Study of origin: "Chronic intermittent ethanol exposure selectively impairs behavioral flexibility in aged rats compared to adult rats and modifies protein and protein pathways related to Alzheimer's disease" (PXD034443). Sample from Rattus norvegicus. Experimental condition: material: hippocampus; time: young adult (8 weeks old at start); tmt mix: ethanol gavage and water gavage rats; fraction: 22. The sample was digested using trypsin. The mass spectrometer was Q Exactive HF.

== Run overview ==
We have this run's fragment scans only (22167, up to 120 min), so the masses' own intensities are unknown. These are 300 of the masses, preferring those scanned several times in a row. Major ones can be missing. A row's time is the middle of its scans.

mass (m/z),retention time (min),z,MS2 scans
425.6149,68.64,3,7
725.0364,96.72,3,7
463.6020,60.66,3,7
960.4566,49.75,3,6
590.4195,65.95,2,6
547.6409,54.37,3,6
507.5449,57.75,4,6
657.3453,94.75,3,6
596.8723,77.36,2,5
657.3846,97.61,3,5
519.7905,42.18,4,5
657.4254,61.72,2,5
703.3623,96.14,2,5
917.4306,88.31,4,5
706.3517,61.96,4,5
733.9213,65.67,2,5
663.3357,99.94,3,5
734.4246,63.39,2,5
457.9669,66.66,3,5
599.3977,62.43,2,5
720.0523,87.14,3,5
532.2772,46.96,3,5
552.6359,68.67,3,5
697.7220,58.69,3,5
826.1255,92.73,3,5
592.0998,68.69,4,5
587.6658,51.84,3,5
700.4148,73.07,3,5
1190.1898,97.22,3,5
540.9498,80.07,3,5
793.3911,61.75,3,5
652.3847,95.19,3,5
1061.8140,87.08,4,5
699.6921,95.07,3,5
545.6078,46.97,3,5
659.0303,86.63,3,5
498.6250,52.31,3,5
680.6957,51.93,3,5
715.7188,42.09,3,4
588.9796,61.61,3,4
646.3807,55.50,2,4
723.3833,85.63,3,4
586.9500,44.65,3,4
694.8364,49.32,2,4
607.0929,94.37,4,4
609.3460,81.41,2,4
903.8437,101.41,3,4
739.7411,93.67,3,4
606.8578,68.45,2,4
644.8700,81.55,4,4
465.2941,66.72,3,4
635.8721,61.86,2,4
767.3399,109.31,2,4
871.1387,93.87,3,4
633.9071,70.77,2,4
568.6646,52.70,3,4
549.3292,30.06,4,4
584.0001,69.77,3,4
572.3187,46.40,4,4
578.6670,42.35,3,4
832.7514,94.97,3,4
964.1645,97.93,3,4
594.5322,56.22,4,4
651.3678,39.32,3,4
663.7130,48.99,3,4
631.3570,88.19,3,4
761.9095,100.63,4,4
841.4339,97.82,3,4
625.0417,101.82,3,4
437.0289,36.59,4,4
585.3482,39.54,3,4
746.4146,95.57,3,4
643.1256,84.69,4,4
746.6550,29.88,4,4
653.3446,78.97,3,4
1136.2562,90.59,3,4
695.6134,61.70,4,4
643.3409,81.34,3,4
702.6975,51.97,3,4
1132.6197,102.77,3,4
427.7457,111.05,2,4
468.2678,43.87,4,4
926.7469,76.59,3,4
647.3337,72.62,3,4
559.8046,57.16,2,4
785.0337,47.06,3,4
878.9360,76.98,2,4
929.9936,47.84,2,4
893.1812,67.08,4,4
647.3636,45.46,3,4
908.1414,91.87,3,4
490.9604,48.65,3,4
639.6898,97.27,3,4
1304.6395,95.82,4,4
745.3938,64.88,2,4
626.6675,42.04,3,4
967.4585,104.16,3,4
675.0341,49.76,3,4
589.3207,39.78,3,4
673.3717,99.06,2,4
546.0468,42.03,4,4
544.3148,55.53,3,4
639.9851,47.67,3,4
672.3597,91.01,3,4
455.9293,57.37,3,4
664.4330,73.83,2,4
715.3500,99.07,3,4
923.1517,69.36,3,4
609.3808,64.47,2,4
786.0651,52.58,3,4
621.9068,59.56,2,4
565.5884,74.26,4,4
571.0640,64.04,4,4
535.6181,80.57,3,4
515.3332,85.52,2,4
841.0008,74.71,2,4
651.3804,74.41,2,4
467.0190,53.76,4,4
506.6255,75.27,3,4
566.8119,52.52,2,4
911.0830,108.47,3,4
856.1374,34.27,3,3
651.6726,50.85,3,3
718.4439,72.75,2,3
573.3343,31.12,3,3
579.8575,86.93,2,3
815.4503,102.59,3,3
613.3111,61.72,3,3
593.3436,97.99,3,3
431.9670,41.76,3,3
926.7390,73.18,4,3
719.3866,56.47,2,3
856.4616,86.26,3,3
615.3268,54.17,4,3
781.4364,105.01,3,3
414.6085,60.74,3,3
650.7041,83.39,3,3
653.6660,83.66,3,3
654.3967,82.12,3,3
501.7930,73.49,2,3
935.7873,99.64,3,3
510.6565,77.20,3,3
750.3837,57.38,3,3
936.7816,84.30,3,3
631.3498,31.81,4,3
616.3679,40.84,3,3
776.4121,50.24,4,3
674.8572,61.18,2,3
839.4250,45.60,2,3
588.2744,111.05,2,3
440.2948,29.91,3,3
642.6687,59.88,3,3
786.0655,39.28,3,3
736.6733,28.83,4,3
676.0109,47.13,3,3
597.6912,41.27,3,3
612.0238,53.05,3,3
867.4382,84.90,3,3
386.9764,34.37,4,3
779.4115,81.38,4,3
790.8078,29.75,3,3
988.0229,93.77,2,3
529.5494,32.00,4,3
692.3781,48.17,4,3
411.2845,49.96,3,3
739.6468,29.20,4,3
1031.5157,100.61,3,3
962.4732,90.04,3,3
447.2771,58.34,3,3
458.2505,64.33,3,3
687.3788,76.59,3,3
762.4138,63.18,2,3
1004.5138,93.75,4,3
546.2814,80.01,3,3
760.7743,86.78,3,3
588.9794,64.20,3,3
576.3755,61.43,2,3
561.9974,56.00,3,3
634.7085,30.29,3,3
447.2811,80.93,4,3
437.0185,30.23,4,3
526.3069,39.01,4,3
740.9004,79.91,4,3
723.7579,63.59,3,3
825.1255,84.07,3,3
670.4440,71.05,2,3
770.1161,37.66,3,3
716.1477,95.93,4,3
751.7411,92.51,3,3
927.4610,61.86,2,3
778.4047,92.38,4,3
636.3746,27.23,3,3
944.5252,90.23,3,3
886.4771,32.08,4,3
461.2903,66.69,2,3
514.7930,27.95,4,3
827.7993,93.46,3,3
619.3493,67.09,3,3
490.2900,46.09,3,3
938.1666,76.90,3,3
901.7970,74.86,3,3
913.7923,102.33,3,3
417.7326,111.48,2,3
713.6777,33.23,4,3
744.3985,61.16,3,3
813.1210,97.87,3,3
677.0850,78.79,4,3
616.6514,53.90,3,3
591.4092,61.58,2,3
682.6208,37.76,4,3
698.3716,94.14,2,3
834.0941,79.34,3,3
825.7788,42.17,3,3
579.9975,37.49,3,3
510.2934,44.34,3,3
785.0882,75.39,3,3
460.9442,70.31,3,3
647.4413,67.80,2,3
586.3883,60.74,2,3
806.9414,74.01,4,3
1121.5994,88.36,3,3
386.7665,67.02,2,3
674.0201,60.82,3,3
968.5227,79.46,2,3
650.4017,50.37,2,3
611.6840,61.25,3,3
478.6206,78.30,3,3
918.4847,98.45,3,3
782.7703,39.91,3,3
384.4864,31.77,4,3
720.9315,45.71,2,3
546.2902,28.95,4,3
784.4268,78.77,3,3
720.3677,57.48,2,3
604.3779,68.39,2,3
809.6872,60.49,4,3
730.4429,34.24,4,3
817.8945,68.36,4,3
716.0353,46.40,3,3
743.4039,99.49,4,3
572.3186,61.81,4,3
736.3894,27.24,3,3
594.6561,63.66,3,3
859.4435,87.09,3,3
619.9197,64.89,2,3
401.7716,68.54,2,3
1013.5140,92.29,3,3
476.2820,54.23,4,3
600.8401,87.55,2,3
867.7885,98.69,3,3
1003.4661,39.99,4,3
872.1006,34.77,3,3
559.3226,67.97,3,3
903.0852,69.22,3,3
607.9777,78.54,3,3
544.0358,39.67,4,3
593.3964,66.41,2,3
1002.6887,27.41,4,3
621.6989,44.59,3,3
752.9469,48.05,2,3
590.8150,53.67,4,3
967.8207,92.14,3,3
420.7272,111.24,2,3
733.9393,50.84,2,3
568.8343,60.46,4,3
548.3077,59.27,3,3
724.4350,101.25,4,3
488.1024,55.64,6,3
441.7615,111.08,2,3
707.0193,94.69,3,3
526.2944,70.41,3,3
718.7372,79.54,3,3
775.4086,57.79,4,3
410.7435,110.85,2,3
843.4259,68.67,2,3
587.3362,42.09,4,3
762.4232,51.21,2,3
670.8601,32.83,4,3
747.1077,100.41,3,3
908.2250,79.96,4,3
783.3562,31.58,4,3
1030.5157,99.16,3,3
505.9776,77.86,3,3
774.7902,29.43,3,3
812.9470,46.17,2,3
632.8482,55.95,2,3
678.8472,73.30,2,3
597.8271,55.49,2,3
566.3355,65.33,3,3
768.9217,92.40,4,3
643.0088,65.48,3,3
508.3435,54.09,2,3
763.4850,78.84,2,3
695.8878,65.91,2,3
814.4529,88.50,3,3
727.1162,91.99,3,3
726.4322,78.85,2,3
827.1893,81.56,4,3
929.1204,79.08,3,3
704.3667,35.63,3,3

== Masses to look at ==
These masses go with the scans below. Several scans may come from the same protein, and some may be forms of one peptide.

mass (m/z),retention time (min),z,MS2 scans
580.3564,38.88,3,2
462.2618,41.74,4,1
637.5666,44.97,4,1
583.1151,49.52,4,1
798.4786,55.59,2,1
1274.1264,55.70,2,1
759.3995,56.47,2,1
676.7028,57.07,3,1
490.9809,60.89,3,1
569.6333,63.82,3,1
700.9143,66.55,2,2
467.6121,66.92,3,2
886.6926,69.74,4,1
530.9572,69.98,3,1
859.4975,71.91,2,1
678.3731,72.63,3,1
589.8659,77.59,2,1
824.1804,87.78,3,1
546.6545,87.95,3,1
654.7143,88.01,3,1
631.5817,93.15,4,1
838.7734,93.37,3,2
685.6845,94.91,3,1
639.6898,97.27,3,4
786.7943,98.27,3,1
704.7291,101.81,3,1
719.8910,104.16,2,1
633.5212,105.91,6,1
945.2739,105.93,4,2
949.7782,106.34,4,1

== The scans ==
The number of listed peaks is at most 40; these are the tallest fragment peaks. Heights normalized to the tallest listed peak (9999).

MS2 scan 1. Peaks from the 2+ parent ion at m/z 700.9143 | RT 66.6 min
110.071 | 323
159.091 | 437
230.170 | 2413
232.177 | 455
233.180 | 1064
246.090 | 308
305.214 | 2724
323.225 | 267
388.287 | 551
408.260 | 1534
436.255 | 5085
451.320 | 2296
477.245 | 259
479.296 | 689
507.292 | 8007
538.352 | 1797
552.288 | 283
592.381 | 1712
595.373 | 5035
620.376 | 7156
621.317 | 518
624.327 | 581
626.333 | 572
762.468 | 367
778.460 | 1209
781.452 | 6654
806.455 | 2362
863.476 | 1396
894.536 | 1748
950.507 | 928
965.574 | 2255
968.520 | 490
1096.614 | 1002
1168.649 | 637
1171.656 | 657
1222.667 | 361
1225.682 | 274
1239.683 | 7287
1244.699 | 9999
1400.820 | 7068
Possible identities:
  (tmtpro)-MAIWGSK(tmtpro): 99%
Source protein: Glutathione S-transferase Mu 7 (Gstm7, P08009)
Fragment matches:
y1: 451.32
y2: 538.35
y3: 595.37
y4: 781.45
y5: 894.54
y6: 965.57
b1: 436.26
b2: 507.29
b3: 620.38
b4: 806.46
b5: 863.48
b6: 950.51
a1: 408.26
a2: 479.30
a3: 592.38
a4: 778.46
parent: 1400.82
imm W: 159.09
cleaved tag: 305.21

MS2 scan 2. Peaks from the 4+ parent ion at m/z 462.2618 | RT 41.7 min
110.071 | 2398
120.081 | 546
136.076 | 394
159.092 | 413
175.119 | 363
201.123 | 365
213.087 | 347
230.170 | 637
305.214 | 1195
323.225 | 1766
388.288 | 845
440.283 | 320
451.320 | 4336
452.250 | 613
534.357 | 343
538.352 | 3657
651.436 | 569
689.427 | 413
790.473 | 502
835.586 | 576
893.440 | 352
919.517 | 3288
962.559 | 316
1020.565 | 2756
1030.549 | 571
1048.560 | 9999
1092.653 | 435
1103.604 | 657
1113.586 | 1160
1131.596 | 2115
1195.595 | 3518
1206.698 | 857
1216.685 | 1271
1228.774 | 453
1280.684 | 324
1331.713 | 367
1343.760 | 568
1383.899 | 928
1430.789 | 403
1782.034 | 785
Possible identities:
  (tmtpro)-LRDTEEM(ox)LSK(tmtpro): 99%
Source protein: Charged multivesicular body protein 4B (Chmp4b, A0A8I5ZP83)
Fragment matches:
y1: 451.32
y2: 538.35
y3: 651.44
b3: 689.43
b4: 790.47
b5: 919.52
b6: 1048.56
b7: 1195.60
b6-H2O: 1030.55
b7-CH4SO: 1131.60
b9-CH4SO: 1331.71
a6: 1020.57
internal-LS: 201.12
cleaved tag: 305.21

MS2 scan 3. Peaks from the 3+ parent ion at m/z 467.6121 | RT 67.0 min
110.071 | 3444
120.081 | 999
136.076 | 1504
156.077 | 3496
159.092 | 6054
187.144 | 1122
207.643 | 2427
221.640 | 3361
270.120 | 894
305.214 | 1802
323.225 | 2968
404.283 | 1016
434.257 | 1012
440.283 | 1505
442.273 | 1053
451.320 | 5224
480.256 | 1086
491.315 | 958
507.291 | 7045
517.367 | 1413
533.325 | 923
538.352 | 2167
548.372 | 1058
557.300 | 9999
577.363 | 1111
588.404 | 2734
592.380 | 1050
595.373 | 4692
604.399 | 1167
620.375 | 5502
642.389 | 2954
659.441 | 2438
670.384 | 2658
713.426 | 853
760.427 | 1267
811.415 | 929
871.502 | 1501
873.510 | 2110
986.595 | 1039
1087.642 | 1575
Same neutral mass as scan 1, at another charge and at about the same time. The peaks in common include scan 1's b2, b3, y1, y2 and y3.
Possible identities:
  (tmtpro)-MAIWGSK(tmtpro): 98%
Source protein: Glutathione S-transferase Mu 7 (Gstm7, P08009)
Fragment matches:
y1: 451.32
y2: 538.35
y3: 595.37
b2: 507.29
b3: 620.38
y3-H2O: 577.36
a3: 592.38
imm W: 159.09
cleaved tag: 305.21

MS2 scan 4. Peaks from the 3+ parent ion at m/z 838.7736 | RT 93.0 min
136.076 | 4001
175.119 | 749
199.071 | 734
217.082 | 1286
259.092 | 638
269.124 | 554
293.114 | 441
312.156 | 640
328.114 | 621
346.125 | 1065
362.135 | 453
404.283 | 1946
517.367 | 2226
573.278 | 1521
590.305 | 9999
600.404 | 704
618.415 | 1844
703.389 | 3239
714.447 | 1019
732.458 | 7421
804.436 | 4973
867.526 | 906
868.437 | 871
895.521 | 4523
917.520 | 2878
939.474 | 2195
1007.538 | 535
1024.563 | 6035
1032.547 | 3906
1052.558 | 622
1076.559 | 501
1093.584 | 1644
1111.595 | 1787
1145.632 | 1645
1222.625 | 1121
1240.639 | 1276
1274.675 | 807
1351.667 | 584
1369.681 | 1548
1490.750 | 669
Possible identities:
  (tmtpro)-VLTNYESEELDLTLPGNFR: 99%
Source protein: Neurobeachin (Nbea, A0A8I6AB61)
Fragment matches:
y1: 175.12
y5: 590.31
y6: 703.39
y7: 804.44
y8: 917.52
y9: 1032.55
y10: 1145.63
y11: 1274.68
y13: 1490.75
b1: 404.28
b2: 517.37
b3: 618.42
b4: 732.46
b5: 895.52
b6: 1024.56
b7: 1111.60
b8: 1240.64
b9: 1369.68
y5-NH3: 573.28
b3-H2O: 600.40
b4-H2O: 714.45
b6-NH3: 1007.54
b7-H2O: 1093.58
b8-H2O: 1222.63
b9-H2O: 1351.67
a5: 867.53
internal-ES-H2O: 199.07
internal-ES: 217.08
internal-EE: 259.09
internal-PGN: 269.12
internal-YE: 293.11
internal-ESE-H2O: 328.11
internal-ESE: 346.13
imm Y: 136.08

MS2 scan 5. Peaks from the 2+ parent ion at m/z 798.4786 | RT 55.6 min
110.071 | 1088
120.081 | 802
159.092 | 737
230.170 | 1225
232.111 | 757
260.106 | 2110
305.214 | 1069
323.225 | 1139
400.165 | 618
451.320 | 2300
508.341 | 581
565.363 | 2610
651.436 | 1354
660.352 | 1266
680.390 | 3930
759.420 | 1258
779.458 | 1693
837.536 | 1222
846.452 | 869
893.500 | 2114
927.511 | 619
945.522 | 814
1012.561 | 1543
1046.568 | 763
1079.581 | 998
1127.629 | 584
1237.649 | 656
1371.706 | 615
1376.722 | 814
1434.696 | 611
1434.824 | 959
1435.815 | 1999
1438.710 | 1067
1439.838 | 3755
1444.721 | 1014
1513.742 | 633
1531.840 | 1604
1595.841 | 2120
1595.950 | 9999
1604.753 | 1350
Possible identities:
  (tmtpro)-PEEVSVTVK(tmtpro): 99%
Source protein: Clathrin heavy chain 1 (Cltc, P11442)
Fragment matches:
y1: 451.32
y3: 651.44
y5: 837.54
b3: 660.35
b4: 759.42
b5: 846.45
b6: 945.52
b7: 1046.57
b6-H2O: 927.51
b8-H2O: 1127.63
parent: 1595.95
cleaved tag: 305.21

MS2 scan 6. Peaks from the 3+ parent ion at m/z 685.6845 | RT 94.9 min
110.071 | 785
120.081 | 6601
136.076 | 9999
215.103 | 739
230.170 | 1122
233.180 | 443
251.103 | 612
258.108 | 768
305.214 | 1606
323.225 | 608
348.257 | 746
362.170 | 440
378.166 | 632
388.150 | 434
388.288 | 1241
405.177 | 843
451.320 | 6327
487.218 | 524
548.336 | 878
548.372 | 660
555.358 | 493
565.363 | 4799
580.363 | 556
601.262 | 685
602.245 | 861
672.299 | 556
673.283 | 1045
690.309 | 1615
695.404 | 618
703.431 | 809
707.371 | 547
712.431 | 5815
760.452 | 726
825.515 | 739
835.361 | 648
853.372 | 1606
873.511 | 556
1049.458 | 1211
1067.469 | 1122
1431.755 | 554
Possible identities:
  QEFVDAYVDYIFNK(tmtpro): 99%
Source protein: Probable E3 ubiquitin-protein ligase HERC4 (Herc4, Q5PQN1)
Fragment matches:
y1: 451.32
y2: 565.36
y3: 712.43
y4: 825.52
b2: 258.11
b3: 405.18
b6: 690.31
b7: 853.37
b9: 1067.47
y2-NH3: 548.34
y3-NH3: 695.40
b3-NH3: 388.15
b4-NH3: 487.22
b5-H2O: 601.26
b5-NH3: 602.25
b6-H2O: 672.30
b6-NH3: 673.28
b7-H2O: 835.36
b9-H2O: 1049.46
internal-VD: 215.10
internal-FVD: 362.17
internal-YVD: 378.17
imm F: 120.08
imm Y: 136.08
cleaved tag: 305.21

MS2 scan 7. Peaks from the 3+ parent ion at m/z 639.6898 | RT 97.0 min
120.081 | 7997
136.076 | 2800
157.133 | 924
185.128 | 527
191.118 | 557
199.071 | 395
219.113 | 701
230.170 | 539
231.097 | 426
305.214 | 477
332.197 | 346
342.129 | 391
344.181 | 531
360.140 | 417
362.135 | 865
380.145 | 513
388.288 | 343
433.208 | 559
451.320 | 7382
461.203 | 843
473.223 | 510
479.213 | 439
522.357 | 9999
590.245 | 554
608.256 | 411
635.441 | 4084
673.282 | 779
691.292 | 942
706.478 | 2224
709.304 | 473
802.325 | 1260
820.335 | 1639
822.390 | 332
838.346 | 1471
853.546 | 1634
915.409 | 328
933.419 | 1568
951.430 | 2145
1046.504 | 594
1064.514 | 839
Possible identities:
  ESYVETELIFALAK(tmtpro): 99%
Source protein: Clathrin heavy chain 1 (Cltc, P11442)
Fragment matches:
y1: 451.32
y2: 522.36
y3: 635.44
y4: 706.48
y5: 853.55
b3: 380.15
b4: 479.21
b5: 608.26
b6: 709.30
b7: 838.35
b8: 951.43
b9: 1064.51
b2-H2O: 199.07
b3-H2O: 362.14
b4-H2O: 461.20
b5-H2O: 590.25
b6-H2O: 691.29
b7-H2O: 820.34
b8-H2O: 933.42
b9-H2O: 1046.50
internal-AL-CO: 157.13
internal-AL: 185.13
internal-FA-CO: 191.12
internal-FA: 219.11
internal-ET: 231.10
internal-IFA: 332.20
internal-ETE-H2O: 342.13
internal-TEL: 344.18
internal-ETE: 360.14
internal-ETEL: 473.22
imm F: 120.08
imm Y: 136.08
cleaved tag: 305.21

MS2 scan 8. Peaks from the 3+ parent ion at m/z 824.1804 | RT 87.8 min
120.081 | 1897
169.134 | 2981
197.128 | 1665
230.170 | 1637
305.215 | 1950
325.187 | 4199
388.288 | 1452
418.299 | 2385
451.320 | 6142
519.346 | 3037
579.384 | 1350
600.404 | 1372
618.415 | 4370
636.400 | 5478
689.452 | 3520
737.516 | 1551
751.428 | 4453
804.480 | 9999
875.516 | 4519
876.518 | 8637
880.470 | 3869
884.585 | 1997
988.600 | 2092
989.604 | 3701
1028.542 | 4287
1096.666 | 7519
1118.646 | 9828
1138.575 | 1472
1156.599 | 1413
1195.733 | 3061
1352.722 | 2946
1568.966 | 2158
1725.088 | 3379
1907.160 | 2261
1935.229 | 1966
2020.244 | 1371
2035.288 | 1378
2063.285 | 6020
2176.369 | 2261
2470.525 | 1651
Possible identities:
  (tmtpro)-K(tmtpro)FPDVPK(tmtpro)PLQILY: 99%
Source protein: FAD synthase (rCG_62600, A6J6F7)
Fragment matches:
b1: 737.52
b2: 884.59
b4: 1096.67
b5: 1195.73
b7: 1725.09
b9: 1935.23
b10: 2063.29
b11: 2176.37
a10: 2035.29
parent: 2470.53
imm F: 120.08
cleaved tag: 305.22

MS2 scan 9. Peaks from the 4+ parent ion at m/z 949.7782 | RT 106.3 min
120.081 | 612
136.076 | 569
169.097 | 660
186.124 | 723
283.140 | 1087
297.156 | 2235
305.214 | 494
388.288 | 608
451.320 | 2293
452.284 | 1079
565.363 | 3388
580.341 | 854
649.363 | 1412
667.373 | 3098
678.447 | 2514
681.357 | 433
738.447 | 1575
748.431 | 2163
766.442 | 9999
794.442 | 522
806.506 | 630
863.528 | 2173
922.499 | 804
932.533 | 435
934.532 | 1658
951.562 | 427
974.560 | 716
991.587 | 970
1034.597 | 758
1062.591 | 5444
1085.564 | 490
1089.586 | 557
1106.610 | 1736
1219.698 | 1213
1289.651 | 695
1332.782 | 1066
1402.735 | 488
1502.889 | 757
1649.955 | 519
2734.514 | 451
Possible identities:
  (tmtpro)-FQSVPAQPGQTSPLLQYFGILLDQGQLNK(tmtpro): 99%
Source protein: Clathrin heavy chain 1 (Cltc, P11442)
Fragment matches:
y1: 451.32
y2: 565.36
y3: 678.45
y4: 806.51
y5: 863.53
y6: 991.59
y7: 1106.61
y8: 1219.70
y9: 1332.78
y11: 1502.89
y12: 1649.96
y22: 2734.51
b1: 452.28
b2: 580.34
b3: 667.37
b4: 766.44
b6: 934.53
b7: 1062.59
y6-NH3: 974.56
y7-NH3: 1089.59
b3-H2O: 649.36
b4-H2O: 748.43
a4: 738.45
a7: 1034.60
internal-PA: 169.10
internal-QPG: 283.14
internal-PAQ: 297.16
imm F: 120.08
imm Y: 136.08
cleaved tag: 305.21

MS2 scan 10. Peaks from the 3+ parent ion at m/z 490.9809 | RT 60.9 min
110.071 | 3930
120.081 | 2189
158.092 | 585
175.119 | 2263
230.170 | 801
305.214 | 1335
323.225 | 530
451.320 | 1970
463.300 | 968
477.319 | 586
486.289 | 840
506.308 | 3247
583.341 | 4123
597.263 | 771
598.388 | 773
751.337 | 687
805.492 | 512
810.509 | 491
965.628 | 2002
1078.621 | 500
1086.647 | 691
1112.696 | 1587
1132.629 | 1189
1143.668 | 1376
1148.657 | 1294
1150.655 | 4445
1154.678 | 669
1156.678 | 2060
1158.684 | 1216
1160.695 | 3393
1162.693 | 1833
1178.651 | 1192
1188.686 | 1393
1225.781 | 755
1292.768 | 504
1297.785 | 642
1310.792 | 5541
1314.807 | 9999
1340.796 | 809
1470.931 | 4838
Possible identities:
  (tmtpro)-LK(tmtpro)DFIAR: 60%
  (tmtpro)-LK(tmtpro)DFLAR: 35%
Source protein: Glutathione S-transferase Mu 7 (Gstm7, P08009) (or a close relative)
Fragment matches, taking the likeliest candidate:
y1: 175.12
y4: 506.31
b3: 965.63
b4: 1112.70
b5: 1225.78
y1-NH3: 158.09
parent: 1470.93
imm F: 120.08
cleaved tag: 305.21

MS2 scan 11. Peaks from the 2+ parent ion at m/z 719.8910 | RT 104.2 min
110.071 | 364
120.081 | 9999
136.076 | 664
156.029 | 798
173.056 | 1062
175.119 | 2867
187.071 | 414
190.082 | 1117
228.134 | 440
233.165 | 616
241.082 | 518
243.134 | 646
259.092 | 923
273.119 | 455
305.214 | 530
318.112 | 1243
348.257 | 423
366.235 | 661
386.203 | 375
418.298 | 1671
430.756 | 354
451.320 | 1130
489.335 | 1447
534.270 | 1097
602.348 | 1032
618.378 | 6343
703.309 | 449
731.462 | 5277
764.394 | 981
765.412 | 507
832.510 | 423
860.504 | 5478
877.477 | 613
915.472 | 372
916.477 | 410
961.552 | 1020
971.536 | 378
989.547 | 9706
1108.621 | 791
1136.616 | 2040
Possible identities:
  (tmtpro)-LAELEEFING: 99%
Source protein: Clathrin heavy chain 1 (Cltc, P11442)
Fragment matches:
y2: 190.08
b1: 418.30
b2: 489.34
b3: 618.38
b4: 731.46
b5: 860.50
b6: 989.55
b7: 1136.62
y2-NH3: 173.06
b6-H2O: 971.54
a5: 832.51
a6: 961.55
a7: 1108.62
internal-IN: 228.13
internal-EE-H2O: 241.08
internal-EL: 243.13
internal-EE: 259.09
imm F: 120.08
cleaved tag: 305.21

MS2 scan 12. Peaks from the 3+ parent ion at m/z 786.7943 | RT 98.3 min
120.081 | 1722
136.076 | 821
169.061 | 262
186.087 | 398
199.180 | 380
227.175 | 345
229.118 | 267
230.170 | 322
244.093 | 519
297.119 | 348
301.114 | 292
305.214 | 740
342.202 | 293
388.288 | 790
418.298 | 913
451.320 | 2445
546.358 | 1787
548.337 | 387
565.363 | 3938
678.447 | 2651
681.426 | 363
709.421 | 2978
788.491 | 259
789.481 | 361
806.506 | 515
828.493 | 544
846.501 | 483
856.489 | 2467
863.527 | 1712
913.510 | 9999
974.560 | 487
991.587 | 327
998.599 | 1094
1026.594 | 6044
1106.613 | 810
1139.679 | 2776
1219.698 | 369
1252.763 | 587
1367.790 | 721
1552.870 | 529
Relative to scan 9, this peptide measures about 1437.72 Da lighter. The peaks in common include that scan's y1, y2, y3, y4, y5, y6, y7 and y8.
Possible identities:
  (tmtpro)-LQYFGILLDQGQLNK(tmtpro): 99%
Source protein: Clathrin heavy chain 1 (Cltc, P11442)
Fragment matches:
y1: 451.32
y2: 565.36
y3: 678.45
y4: 806.51
y5: 863.53
y6: 991.59
y7: 1106.61
y8: 1219.70
b1: 418.30
b2: 546.36
b3: 709.42
b4: 856.49
b5: 913.51
b6: 1026.59
b7: 1139.68
b8: 1252.76
b9: 1367.79
b11: 1552.87
y2-NH3: 548.34
y4-H2O: 788.49
y4-NH3: 789.48
y5-NH3: 846.50
y6-NH3: 974.56
a3: 681.43
a4: 828.49
a6: 998.60
internal-QG: 186.09
internal-IL-CO: 199.18
internal-IL: 227.18
internal-LD: 229.12
internal-DQ: 244.09
internal-DQG: 301.11
internal-LLD: 342.20
imm F: 120.08
imm Y: 136.08
cleaved tag: 305.21

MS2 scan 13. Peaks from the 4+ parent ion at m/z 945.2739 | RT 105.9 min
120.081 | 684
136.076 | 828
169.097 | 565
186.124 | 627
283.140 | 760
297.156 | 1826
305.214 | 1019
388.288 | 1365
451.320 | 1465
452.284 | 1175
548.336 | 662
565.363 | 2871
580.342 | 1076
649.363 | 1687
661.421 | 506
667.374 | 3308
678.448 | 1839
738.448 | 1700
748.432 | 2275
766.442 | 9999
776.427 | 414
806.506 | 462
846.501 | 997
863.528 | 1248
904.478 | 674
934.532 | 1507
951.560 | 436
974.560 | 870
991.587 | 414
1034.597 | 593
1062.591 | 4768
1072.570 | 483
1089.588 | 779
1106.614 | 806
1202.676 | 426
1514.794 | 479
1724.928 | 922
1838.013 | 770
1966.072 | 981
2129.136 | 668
Possible identities:
  (tmtpro)-FQSVPAQPGQT(-h2o)SPLLQYFGILLDQGQLNK(tmtpro): 50%
  (tmtpro)-FQSVPAQPGQTS(-h2o)PLLQYFGILLDQGQLNK(tmtpro): 35%
Source protein: Clathrin heavy chain 1 (Cltc, P11442)
Fragment matches, taking the likeliest candidate:
y1: 451.32
y2: 565.36
y3: 678.45
y4: 806.51
y5: 863.53
y6: 991.59
y7: 1106.61
b1: 452.28
b2: 580.34
b3: 667.37
b4: 766.44
b6: 934.53
b7: 1062.59
b12: 1514.79
b14: 1724.93
b15: 1838.01
b16: 1966.07
b17: 2129.14
y2-NH3: 548.34
y3-NH3: 661.42
y5-NH3: 846.50
y6-NH3: 974.56
y7-NH3: 1089.59
y8-NH3: 1202.68
b3-H2O: 649.36
b4-H2O: 748.43
a4: 738.45
a7: 1034.60
internal-PA: 169.10
internal-QPG: 283.14
internal-PAQ: 297.16
imm F: 120.08
imm Y: 136.08
cleaved tag: 305.21

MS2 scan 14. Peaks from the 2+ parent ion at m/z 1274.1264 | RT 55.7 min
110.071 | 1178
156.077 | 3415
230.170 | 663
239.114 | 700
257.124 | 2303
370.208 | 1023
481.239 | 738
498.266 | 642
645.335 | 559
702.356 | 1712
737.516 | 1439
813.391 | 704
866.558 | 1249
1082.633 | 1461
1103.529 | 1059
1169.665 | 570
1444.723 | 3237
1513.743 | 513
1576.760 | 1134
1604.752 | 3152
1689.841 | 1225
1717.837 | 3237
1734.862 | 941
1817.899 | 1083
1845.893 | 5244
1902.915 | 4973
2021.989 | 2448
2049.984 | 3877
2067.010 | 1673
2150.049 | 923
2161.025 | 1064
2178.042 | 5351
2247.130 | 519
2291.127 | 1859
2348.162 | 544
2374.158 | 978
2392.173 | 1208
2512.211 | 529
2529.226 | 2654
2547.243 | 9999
Possible identities:
  (tmtpro)-K(tmtpro)ESESC(cam)DC(cam)LQGFQLTH: 99%
Source protein: Tubulin beta-2A chain (Tubb2a, P85108) (or a close relative)
Fragment matches:
y1: 156.08
y2: 257.12
y3: 370.21
y4: 498.27
y5: 645.34
y6: 702.36
y9: 1103.53
b1: 737.52
b2: 866.56
b4: 1082.63
b5: 1169.67
b7: 1444.72
b8: 1604.75
b9: 1717.84
b10: 1845.89
b11: 1902.92
b12: 2049.98
b13: 2178.04
b14: 2291.13
b15: 2392.17
y2-H2O: 239.11
y4-NH3: 481.24
y7-NH3: 813.39
b13-NH3: 2161.03
b15-H2O: 2374.16
a8: 1576.76
a9: 1689.84
a10: 1817.90
a12: 2021.99
a13: 2150.05
parent: 2547.24
imm H: 110.07

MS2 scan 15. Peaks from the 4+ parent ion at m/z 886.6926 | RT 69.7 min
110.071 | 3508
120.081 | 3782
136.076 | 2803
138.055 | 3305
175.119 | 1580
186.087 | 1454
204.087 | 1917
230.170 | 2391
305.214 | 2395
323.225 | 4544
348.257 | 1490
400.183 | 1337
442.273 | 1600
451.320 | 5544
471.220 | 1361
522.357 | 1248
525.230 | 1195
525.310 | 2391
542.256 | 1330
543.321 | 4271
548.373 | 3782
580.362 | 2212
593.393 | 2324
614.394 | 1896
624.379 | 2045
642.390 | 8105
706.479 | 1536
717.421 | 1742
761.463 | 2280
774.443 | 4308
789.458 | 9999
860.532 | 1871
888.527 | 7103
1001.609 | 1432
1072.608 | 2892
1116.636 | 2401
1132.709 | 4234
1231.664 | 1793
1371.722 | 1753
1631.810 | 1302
Possible identities:
  (tmtpro)-HTVFVLDDGTVYTC(cam)GC(cam)NDLGQLGHEK(tmtpro): 99%
Source protein: Probable E3 ubiquitin-protein ligase HERC4 (Herc4, Q5PQN1)
Fragment matches:
y1: 451.32
y2: 580.36
y3: 717.42
y4: 774.44
y7: 1072.61
y12: 1631.81
b1: 442.27
b2: 543.32
b3: 642.39
b4: 789.46
b5: 888.53
b6: 1001.61
b7: 1116.64
b8: 1231.66
b2-H2O: 525.31
b3-H2O: 624.38
b10-H2O: 1371.72
a3: 614.39
a4: 761.46
a5: 860.53
internal-GQ: 186.09
internal-NDLG: 400.18
imm H: 110.07
imm F: 120.08
imm Y: 136.08
cleaved tag: 305.21

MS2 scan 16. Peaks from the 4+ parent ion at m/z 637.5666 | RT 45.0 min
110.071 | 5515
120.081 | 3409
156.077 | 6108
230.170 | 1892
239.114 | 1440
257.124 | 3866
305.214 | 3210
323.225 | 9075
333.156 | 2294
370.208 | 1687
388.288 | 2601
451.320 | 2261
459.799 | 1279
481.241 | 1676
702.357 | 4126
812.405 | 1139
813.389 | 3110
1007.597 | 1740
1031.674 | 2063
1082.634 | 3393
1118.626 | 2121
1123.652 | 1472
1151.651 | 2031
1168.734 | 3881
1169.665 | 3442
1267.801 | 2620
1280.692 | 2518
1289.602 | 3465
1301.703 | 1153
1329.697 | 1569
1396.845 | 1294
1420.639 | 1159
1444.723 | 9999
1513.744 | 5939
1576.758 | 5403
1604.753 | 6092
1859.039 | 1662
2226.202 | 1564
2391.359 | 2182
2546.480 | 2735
Same neutral mass as scan 14, at another charge, but 11 min earlier. Shared peaks include scan 14's b4, b5, b7, b8, y1, y2, y3 and y6.
Possible identities:
  (tmtpro)-K(tmtpro)ESESC(cam)DC(cam)LQGFQLTH: 99%
Source protein: Tubulin beta-2A chain (Tubb2a, P85108) (or a close relative)
Fragment matches:
y1: 156.08
y2: 257.12
y3: 370.21
y6: 702.36
b4: 1082.63
b5: 1169.67
b6: 1329.70
b7: 1444.72
b8: 1604.75
y2-H2O: 239.11
y4-NH3: 481.24
y7-H2O: 812.41
y7-NH3: 813.39
b5-H2O: 1151.65
a6: 1301.70
a8: 1576.76
internal-QGF: 333.16
imm H: 110.07
imm F: 120.08
cleaved tag: 305.21

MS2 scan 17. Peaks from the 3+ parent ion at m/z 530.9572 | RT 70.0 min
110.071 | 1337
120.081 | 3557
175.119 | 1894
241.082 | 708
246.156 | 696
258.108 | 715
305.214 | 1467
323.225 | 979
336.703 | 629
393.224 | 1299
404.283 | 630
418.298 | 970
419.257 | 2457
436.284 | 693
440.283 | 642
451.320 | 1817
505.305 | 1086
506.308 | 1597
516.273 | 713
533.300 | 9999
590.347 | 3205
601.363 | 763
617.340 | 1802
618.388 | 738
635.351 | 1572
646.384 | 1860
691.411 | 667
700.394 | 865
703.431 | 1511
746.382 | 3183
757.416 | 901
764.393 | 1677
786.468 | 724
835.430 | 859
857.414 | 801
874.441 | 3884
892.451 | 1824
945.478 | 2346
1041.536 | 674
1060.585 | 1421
Possible identities: no confident match

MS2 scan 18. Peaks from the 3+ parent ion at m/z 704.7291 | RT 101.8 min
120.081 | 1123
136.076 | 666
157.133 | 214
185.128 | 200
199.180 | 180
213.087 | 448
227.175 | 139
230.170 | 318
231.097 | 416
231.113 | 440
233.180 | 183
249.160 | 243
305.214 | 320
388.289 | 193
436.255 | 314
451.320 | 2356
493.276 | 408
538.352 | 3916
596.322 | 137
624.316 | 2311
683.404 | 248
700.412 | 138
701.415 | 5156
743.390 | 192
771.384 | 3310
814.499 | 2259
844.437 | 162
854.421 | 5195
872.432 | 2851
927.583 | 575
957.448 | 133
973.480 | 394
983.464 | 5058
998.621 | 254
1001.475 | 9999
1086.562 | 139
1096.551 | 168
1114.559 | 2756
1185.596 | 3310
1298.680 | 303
Possible identities:
  (tmtpro)-MGMFTELAILYSK(tmtpro): 99%
Source protein: Clathrin heavy chain 1 (Cltc, P11442)
Fragment matches:
y1: 451.32
y2: 538.35
y3: 701.42
y4: 814.50
y5: 927.58
y6: 998.62
b1: 436.26
b2: 493.28
b3: 624.32
b4: 771.38
b5: 872.43
b6: 1001.48
b7: 1114.56
b8: 1185.60
b9: 1298.68
y3-H2O: 683.40
b5-H2O: 854.42
b6-H2O: 983.46
b7-H2O: 1096.55
a3: 596.32
a4: 743.39
a5: 844.44
a6: 973.48
a7: 1086.56
internal-LA-CO: 157.13
internal-LA: 185.13
internal-IL-CO: 199.18
internal-TE-H2O: 213.09
internal-IL: 227.18
internal-TE: 231.10
imm F: 120.08
imm Y: 136.08
cleaved tag: 305.21

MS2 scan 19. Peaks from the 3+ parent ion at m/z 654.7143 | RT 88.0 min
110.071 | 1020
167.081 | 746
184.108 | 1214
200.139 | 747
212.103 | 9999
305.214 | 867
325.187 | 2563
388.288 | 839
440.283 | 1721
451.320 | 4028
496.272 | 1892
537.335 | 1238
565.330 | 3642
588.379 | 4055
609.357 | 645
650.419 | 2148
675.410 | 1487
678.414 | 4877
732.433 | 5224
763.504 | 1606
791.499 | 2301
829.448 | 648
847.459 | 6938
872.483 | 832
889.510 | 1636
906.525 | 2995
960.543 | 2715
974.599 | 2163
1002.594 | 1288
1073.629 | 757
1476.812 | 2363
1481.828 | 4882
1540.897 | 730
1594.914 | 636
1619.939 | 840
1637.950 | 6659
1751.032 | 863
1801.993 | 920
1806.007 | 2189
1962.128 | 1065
Possible identities:
  (tmtpro)-PNLPYLIDGSHK(tmtpro): 99%
Source protein: Glutathione S-transferase Mu 7 (Gstm7, P08009) (or a close relative)
Fragment matches:
y1: 451.32
y2: 588.38
y3: 675.41
y4: 732.43
y5: 847.46
y6: 960.54
y7: 1073.63
b5: 889.51
b6: 1002.59
y5-H2O: 829.45
b5-NH3: 872.48
a6: 974.60
parent: 1962.13
internal-NLP: 325.19
imm H: 110.07
cleaved tag: 305.21

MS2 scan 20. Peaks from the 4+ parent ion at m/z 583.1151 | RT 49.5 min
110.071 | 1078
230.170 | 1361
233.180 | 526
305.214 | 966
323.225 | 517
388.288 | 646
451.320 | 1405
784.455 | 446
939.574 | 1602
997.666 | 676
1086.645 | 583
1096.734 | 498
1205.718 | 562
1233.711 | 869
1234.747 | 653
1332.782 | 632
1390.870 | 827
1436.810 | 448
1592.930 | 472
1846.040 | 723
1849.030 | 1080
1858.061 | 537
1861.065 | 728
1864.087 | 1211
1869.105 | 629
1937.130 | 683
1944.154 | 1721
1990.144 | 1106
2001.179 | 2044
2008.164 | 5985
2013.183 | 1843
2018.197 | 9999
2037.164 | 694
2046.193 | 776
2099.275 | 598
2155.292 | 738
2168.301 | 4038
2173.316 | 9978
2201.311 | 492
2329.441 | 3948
Possible identities:
  (tmtpro)-K(tmtpro)SDFFVNK(tmtpro)K(tmtpro): 90%
Source protein: Probable E3 ubiquitin-protein ligase HERC4 (Herc4, Q5PQN1)
Fragment matches:
y1: 451.32
y3: 997.67
y4: 1096.73
y6: 1390.87
y8: 1592.93
b3: 939.57
b4: 1086.65
b5: 1233.71
b6: 1332.78
a5: 1205.72
parent: 2329.44
cleaved tag: 305.21

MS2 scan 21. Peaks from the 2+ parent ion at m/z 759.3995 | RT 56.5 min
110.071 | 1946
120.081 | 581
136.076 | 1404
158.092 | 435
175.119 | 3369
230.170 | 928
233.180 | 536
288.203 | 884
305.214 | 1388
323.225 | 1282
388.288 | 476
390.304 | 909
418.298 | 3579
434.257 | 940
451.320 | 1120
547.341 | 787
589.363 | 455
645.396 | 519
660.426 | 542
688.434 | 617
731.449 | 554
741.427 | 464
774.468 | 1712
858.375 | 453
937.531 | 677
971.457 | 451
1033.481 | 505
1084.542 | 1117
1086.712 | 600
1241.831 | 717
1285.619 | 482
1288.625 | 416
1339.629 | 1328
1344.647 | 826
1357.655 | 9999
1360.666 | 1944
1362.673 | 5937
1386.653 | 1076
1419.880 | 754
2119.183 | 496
Possible identities:
  (tmtpro)-ELINYYQDR: 99%
Source protein: Clathrin heavy chain 1 (Cltc, P11442)
Fragment matches:
y1: 175.12
y6: 858.38
y7: 971.46
y8: 1084.54
b1: 434.26
b2: 547.34
b3: 660.43
b4: 774.47
b5: 937.53
y1-NH3: 158.09
imm Y: 136.08
cleaved tag: 305.21

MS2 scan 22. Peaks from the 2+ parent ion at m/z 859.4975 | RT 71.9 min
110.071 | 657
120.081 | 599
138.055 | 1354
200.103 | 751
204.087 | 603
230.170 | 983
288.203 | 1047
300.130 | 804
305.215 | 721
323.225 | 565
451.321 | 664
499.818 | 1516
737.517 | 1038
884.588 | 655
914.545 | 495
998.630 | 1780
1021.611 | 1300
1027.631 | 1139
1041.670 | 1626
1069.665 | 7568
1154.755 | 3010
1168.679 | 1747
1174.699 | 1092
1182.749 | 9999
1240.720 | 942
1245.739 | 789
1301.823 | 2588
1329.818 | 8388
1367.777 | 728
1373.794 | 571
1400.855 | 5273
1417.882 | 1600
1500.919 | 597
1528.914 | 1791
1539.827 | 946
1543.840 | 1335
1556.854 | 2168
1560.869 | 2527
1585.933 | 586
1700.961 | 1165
Possible identities:
  (tmtpro)-K(tmtpro)FNALFAQGN: 99%
Source protein: Clathrin heavy chain 1 (Cltc, P11442)
Fragment matches:
b1: 737.52
b2: 884.59
b3: 998.63
b4: 1069.67
b5: 1182.75
b6: 1329.82
b7: 1400.86
b8: 1528.91
b9: 1585.93
y3-H2O: 300.13
a4: 1041.67
a5: 1154.76
a6: 1301.82
a8: 1500.92
internal-AQ: 200.10
imm F: 120.08
cleaved tag: 305.22

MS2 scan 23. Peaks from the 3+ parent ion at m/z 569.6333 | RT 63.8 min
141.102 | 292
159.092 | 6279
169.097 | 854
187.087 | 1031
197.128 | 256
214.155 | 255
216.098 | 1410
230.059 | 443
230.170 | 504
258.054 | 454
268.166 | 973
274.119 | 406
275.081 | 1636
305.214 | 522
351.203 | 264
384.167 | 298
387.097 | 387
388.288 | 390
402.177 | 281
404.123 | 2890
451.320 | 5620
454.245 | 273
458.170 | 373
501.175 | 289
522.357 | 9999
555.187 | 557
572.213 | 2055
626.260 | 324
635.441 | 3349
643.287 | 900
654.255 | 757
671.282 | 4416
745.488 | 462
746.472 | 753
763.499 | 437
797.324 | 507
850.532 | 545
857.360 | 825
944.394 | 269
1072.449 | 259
Possible identities:
  C(cam)NEPAVWSQLAK(tmtpro): 99%
Source protein: Clathrin heavy chain 1 (Cltc, P11442)
Fragment matches:
y1: 451.32
y2: 522.36
y3: 635.44
y4: 763.50
y5: 850.53
b2: 275.08
b3: 404.12
b4: 501.18
b5: 572.21
b6: 671.28
b7: 857.36
b8: 944.39
b9: 1072.45
y4-H2O: 745.49
y4-NH3: 746.47
b2-NH3: 258.05
b3-NH3: 387.10
b5-NH3: 555.19
b6-NH3: 654.26
a6: 643.29
internal-PA-CO: 141.10
internal-PA: 169.10
internal-SQ: 216.10
internal-PAV: 268.17
internal-WS: 274.12
internal-WSQ-H2O: 384.17
internal-WSQ: 402.18
internal-PAVW: 454.25
imm W: 159.09
cleaved tag: 305.21

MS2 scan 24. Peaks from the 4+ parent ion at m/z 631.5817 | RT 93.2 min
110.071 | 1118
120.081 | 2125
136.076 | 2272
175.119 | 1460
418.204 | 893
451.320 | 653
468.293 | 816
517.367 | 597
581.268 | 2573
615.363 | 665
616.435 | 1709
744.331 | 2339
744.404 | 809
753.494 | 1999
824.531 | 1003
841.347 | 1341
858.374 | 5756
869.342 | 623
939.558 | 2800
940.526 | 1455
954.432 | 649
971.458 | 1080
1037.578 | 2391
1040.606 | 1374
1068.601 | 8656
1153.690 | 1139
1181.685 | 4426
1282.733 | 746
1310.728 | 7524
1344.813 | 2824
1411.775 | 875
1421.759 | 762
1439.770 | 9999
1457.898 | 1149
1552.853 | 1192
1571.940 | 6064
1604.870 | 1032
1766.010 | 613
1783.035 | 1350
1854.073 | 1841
Against scan 21, the neutral mass is about 1005.51 Da heavier. Recurring here: scan 21's y1, y6 and y7. Moved by the same mass: that scan's b1 to 1439.77 (b10 here), b2 to 1552.85 (b11 here).
Possible identities:
  (tmtpro)-IVVHADELEELINYYQDR: 99%
Source protein: Clathrin heavy chain 1 (Cltc, P11442)
Fragment matches:
y1: 175.12
y3: 418.20
y4: 581.27
y5: 744.33
y6: 858.37
y7: 971.46
b2: 517.37
b3: 616.44
b4: 753.49
b5: 824.53
b6: 939.56
b7: 1068.60
b8: 1181.69
b9: 1310.73
b10: 1439.77
b11: 1552.85
y6-NH3: 841.35
b10-H2O: 1421.76
a7: 1040.61
a8: 1153.69
a9: 1282.73
a10: 1411.78
imm H: 110.07
imm Y: 136.08

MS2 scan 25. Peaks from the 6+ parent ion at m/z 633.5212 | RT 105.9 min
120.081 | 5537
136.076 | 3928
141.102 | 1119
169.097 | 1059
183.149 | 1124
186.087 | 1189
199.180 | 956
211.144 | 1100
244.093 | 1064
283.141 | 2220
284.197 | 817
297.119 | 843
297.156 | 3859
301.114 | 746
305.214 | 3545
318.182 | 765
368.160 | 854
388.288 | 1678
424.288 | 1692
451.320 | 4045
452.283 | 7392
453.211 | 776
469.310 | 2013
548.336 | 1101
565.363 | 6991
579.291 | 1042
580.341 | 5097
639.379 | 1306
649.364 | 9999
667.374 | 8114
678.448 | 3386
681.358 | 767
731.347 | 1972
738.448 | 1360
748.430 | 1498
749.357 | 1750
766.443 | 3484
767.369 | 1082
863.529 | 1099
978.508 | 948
The same neutral mass as scan 9, in a different charge state and at about the same time. The peaks in common include that scan's b1, b2, b3, b4, y1, y2, y3 and y5.
Possible identities:
  (tmtpro)-FQSVPAQPGQTSPLLQYFGILLDQGQLNK(tmtpro): 90%
Source protein: Clathrin heavy chain 1 (Cltc, P11442)
Fragment matches:
y1: 451.32
y2: 565.36
y3: 678.45
y5: 863.53
b1: 452.28
b2: 580.34
b3: 667.37
b4: 766.44
y2-NH3: 548.34
b3-H2O: 649.36
b4-H2O: 748.43
a1: 424.29
a3: 639.38
a4: 738.45
internal-PA-CO: 141.10
internal-PA: 169.10
internal-PL-CO: 183.15
internal-GQ: 186.09
internal-PL: 211.14
internal-DQ: 244.09
internal-QPG: 283.14
internal-GIL: 284.20
internal-PAQ: 297.16
internal-DQG: 301.11
internal-FGI: 318.18
internal-YFG: 368.16
internal-PAQPGQ: 579.29
imm F: 120.08
imm Y: 136.08
cleaved tag: 305.21

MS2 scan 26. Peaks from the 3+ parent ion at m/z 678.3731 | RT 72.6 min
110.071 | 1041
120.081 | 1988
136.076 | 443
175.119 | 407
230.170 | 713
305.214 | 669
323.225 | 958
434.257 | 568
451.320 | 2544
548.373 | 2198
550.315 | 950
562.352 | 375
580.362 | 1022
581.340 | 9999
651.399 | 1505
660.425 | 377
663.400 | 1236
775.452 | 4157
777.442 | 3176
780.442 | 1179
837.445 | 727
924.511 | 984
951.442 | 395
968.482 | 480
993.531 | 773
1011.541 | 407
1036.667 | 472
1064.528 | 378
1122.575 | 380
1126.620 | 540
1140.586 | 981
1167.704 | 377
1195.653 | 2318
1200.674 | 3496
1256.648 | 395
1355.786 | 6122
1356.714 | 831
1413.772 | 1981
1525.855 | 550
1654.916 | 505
Possible identities:
  (tmtpro)-ASSLNFSEIEAEK(tmtpro): 99%
Source protein: Neurobeachin (Nbea, A0A8I6AB61)
Fragment matches:
y1: 451.32
y2: 580.36
y3: 651.40
y4: 780.44
b3: 550.32
b4: 663.40
b5: 777.44
b6: 924.51
b7: 1011.54
b8: 1140.59
y2-H2O: 562.35
b7-H2O: 993.53
b8-H2O: 1122.58
imm F: 120.08
cleaved tag: 305.21

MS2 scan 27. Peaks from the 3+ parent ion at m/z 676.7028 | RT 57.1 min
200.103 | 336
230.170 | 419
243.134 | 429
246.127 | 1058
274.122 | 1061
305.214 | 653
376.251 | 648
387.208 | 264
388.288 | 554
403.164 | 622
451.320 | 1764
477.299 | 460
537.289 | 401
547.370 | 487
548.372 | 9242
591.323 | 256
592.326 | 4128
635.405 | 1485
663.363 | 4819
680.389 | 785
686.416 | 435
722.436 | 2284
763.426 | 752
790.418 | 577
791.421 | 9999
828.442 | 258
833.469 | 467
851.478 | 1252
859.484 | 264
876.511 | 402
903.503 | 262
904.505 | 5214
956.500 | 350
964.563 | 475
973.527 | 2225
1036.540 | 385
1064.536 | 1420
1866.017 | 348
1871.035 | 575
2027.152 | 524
Possible identities:
  (tmtpro)-ATDAQLC(cam)LESSPK(tmtpro): 99%
Source protein: Neurobeachin (Nbea, A0A8I6AB61)
Fragment matches:
y1: 451.32
y2: 548.37
y3: 635.41
y4: 722.44
y5: 851.48
y6: 964.56
b1: 376.25
b2: 477.30
b3: 592.33
b4: 663.36
b5: 791.42
b6: 904.51
b7: 1064.54
y5-H2O: 833.47
a5: 763.43
a6: 876.51
a7: 1036.54
internal-AQ: 200.10
internal-LE: 243.13
internal-LC(cam)-CO: 246.13
internal-LC(cam): 274.12
internal-LC(cam)L: 387.21
internal-C(cam)LE: 403.16
cleaved tag: 305.21

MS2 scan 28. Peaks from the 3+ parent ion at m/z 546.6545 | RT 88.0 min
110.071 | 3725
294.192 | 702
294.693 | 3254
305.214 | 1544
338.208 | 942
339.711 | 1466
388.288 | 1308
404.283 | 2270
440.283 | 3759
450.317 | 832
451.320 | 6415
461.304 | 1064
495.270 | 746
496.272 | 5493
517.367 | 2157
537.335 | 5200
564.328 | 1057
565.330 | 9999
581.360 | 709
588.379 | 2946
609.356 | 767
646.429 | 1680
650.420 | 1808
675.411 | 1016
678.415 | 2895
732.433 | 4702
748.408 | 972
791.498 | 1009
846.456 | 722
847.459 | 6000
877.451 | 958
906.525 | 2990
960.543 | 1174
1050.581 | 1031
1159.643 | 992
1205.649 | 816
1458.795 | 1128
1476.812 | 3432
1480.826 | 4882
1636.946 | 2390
Against scan 19, this peptide measures about 324.18 Da lighter. Shared peaks include scan 19's y1, y2, y3, y4, y5 and y6. Moved by the same mass: scan 19's b5 to 565.33 (b2 here), b6 to 678.42 (b3 here).
Possible identities:
  (tmtpro)-PYLIDGSHK(tmtpro): 99%
Source protein: Glutathione S-transferase Mu 7 (Gstm7, P08009) (or a close relative)
Fragment matches:
y1: 451.32
y2: 588.38
y2++: 294.69
y3: 675.41
y3++: 338.21
y4: 732.43
y5: 847.46
y6: 960.54
b2: 565.33
b3: 678.42
b4: 791.50
b5: 906.53
b7: 1050.58
a2: 537.34
a3: 650.42
imm H: 110.07
cleaved tag: 305.21

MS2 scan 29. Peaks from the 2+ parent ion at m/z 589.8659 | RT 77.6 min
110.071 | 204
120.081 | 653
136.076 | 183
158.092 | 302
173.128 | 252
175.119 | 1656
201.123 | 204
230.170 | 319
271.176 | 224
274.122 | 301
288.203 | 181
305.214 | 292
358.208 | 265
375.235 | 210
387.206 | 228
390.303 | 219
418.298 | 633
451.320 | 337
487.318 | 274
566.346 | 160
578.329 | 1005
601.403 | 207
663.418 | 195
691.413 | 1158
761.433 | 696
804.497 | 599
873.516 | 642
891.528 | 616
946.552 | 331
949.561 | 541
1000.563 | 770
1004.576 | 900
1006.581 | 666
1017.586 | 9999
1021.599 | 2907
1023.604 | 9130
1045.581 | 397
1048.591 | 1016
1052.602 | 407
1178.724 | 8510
Possible identities:
  (tmtpro)-IC(cam)LLSLR: 99%
Source protein: Protein PALS1 (Pals1, B4F7E7)
Fragment matches:
y1: 175.12
y2: 288.20
y3: 375.24
y5: 601.40
y6: 761.43
b1: 418.30
b2: 578.33
b3: 691.41
b4: 804.50
b5: 891.53
y1-NH3: 158.09
y2-NH3: 271.18
y3-NH3: 358.21
b5-H2O: 873.52
a1: 390.30
a3: 663.42
parent: 1178.72
cleaved tag: 305.21

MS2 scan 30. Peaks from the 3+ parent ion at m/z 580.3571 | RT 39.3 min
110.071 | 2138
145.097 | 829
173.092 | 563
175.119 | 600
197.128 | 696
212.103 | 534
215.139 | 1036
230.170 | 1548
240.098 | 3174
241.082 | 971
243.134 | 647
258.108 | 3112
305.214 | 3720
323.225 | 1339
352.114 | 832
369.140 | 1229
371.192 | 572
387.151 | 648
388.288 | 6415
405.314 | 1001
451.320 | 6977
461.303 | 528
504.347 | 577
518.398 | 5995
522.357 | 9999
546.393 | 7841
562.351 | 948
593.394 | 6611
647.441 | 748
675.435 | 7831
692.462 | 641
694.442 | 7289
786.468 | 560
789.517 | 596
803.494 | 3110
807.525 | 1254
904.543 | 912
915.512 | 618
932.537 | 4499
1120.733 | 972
Possible identities:
  K(tmtpro)IEQELTAAK(tmtpro): 75%
  (tmtpro)-KIEQELTAAK(tmtpro): 25%
Source protein: Charged multivesicular body protein 4B (Chmp4b, A0A8I5ZP83)
Fragment matches, taking the likeliest candidate:
y1: 451.32
y2: 522.36
y3: 593.39
y4: 694.44
y5: 807.53
b2: 546.39
b3: 675.44
b4: 803.49
b5: 932.54
y2-H2O: 504.35
y5-H2O: 789.52
b4-NH3: 786.47
b5-NH3: 915.51
a1: 405.31
a2: 518.40
a3: 647.44
a5: 904.54
internal-TA-CO: 145.10
internal-TA: 173.09
internal-LT-H2O: 197.13
internal-LT: 215.14
internal-EQ-H2O: 240.10
internal-IE: 243.13
internal-EQ: 258.11
internal-EQE-H2O: 369.14
internal-IEQ: 371.19
internal-EQE: 387.15
cleaved tag: 305.21

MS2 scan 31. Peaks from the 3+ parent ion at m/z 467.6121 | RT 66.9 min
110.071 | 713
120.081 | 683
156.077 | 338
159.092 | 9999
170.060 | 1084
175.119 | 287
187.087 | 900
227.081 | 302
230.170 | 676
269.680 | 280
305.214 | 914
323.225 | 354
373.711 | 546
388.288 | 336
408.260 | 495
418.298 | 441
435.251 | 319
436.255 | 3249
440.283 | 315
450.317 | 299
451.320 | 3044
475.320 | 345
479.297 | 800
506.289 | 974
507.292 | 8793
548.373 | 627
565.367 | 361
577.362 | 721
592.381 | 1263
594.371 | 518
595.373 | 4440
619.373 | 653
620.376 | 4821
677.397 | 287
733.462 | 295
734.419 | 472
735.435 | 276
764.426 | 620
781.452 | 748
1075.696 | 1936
Same precursor as scan 3 and at about the same time. Shared peaks include that scan's b2, b3, y1 and y3.
Possible identities:
  (tmtpro)-MAIWGSK(tmtpro): 99%
Source protein: Glutathione S-transferase Mu 7 (Gstm7, P08009)
Fragment matches:
y1: 451.32
y2++: 269.68
y3: 595.37
y4: 781.45
b1: 436.26
b2: 507.29
b3: 620.38
y3-H2O: 577.36
y4-NH3: 764.43
a1: 408.26
a2: 479.30
a3: 592.38
imm W: 159.09
cleaved tag: 305.21

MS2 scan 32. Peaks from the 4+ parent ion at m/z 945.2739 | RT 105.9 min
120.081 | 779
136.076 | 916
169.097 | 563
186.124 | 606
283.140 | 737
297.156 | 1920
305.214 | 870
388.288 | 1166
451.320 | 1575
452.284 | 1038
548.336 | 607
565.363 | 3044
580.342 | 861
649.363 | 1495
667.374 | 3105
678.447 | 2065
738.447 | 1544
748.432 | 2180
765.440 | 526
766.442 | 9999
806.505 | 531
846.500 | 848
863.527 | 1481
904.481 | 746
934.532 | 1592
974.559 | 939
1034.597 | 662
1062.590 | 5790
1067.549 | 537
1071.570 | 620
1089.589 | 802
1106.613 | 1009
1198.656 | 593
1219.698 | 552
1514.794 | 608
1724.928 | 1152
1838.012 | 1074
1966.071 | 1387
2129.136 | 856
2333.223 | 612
Possible identities:
  (tmtpro)-FQSVPAQPGQT(-h2o)SPLLQYFGILLDQGQLNK(tmtpro): 40%
  (tmtpro)-FQSVPAQPGQTS(-h2o)PLLQYFGILLDQGQLNK(tmtpro): 30%
Source protein: Clathrin heavy chain 1 (Cltc, P11442), if the peptide is right
Fragment matches, taking the likeliest candidate:
y1: 451.32
y2: 565.36
y3: 678.45
y4: 806.51
y5: 863.53
y7: 1106.61
y8: 1219.70
b1: 452.28
b2: 580.34
b3: 667.37
b4: 766.44
b6: 934.53
b7: 1062.59
b12: 1514.79
b14: 1724.93
b15: 1838.01
b16: 1966.07
b17: 2129.14
b19: 2333.22
y2-NH3: 548.34
y5-NH3: 846.50
y6-NH3: 974.56
y7-NH3: 1089.59
b3-H2O: 649.36
b4-H2O: 748.43
b9-H2O: 1198.66
a4: 738.45
a7: 1034.60
internal-PA: 169.10
internal-QPG: 283.14
internal-PAQ: 297.16
imm F: 120.08
imm Y: 136.08
cleaved tag: 305.21

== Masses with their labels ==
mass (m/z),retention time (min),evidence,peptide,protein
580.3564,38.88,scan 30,K(tmtpro)IEQELTAAK(tmtpro) (site uncertain),Chmp4b
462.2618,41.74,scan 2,(tmtpro)-LRDTEEM(ox)LSK(tmtpro),Chmp4b
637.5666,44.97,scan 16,(tmtpro)-K(tmtpro)ESESC(cam)DC(cam)LQGFQLTH,Tubb2a (or a close relative)
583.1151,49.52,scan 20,(tmtpro)-K(tmtpro)SDFFVNK(tmtpro)K(tmtpro),Herc4
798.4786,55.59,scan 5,(tmtpro)-PEEVSVTVK(tmtpro),Cltc
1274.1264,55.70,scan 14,(tmtpro)-K(tmtpro)ESESC(cam)DC(cam)LQGFQLTH,Tubb2a (or a close relative)
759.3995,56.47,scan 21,(tmtpro)-ELINYYQDR,Cltc
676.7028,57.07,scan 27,(tmtpro)-ATDAQLC(cam)LESSPK(tmtpro),Nbea
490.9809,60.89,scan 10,(tmtpro)-LK(tmtpro)DFIAR (I or L uncertain),Gstm7 (or a close relative)
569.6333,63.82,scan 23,C(cam)NEPAVWSQLAK(tmtpro),Cltc
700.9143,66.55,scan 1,(tmtpro)-MAIWGSK(tmtpro),Gstm7
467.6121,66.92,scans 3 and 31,(tmtpro)-MAIWGSK(tmtpro),Gstm7
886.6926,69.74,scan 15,(tmtpro)-HTVFVLDDGTVYTC(cam)GC(cam)NDLGQLGHEK(tmtpro),Herc4
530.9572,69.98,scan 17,unlabelled,-
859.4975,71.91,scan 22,(tmtpro)-K(tmtpro)FNALFAQGN,Cltc
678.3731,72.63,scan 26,(tmtpro)-ASSLNFSEIEAEK(tmtpro),Nbea
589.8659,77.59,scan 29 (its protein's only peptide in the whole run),(tmtpro)-IC(cam)LLSLR,Pals1 (rests on one peptide)
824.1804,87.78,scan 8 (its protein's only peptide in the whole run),(tmtpro)-K(tmtpro)FPDVPK(tmtpro)PLQILY,FAD synthase (A6J6F7) (rests on one peptide)
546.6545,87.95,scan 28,(tmtpro)-PYLIDGSHK(tmtpro),Gstm7 (or a close relative)
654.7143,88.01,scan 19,(tmtpro)-PNLPYLIDGSHK(tmtpro),Gstm7 (or a close relative)
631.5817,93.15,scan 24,(tmtpro)-IVVHADELEELINYYQDR,Cltc
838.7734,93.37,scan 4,(tmtpro)-VLTNYESEELDLTLPGNFR,Nbea
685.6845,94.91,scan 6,QEFVDAYVDYIFNK(tmtpro),Herc4
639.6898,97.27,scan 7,ESYVETELIFALAK(tmtpro),Cltc
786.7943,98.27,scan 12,(tmtpro)-LQYFGILLDQGQLNK(tmtpro),Cltc
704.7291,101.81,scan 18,(tmtpro)-MGMFTELAILYSK(tmtpro),Cltc
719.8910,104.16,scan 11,(tmtpro)-LAELEEFING,Cltc
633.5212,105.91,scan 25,(tmtpro)-FQSVPAQPGQTSPLLQYFGILLDQGQLNK(tmtpro),Cltc
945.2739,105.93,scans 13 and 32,(tmtpro)-FQSVPAQPGQT(-h2o)SPLLQYFGILLDQGQLNK(tmtpro) (site uncertain),Cltc
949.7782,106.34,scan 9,(tmtpro)-FQSVPAQPGQTSPLLQYFGILLDQGQLNK(tmtpro),Cltc

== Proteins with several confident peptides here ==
- Scans 1, 3, 10, 19, 28 and 31: 4 peptides of Glutathione S-transferase Mu 7 (Gstm7, P08009). These scans cover residues 58-69, 181-187 and 212-218 of its 218 residues. 3 of the peptides could also come from a close relative.
- Scans 2 and 30: 2 peptides of Charged multivesicular body protein 4B (Chmp4b, A0A8I5ZP83). These scans cover residues 29-38 and 46-55 of its 224 residues.
- Scans 4, 26 and 27: 3 peptides of Neurobeachin (Nbea, A0A8I6AB61). These scans cover residues 443-455, 1440-1452 and 2315-2333 of its 2938 residues.
- Scans 5, 7, 9, 11, 12, 13, 18, 21, 22, 23, 24 and 25: 10 peptides of Clathrin heavy chain 1 (Cltc, P11442). These scans cover residues 367-376, 401-429, 985-993, 1102-1113, 1166-1179, 1183-1192, 1276-1293 and 1314-1326 of its 1675 residues. Scan 32 may belong here too.
- Scans 6, 15 and 20: 3 peptides of Probable E3 ubiquitin-protein ligase HERC4 (Herc4, Q5PQN1). These scans cover residues 27-35, 45-70 and 894-907 of its 1057 residues.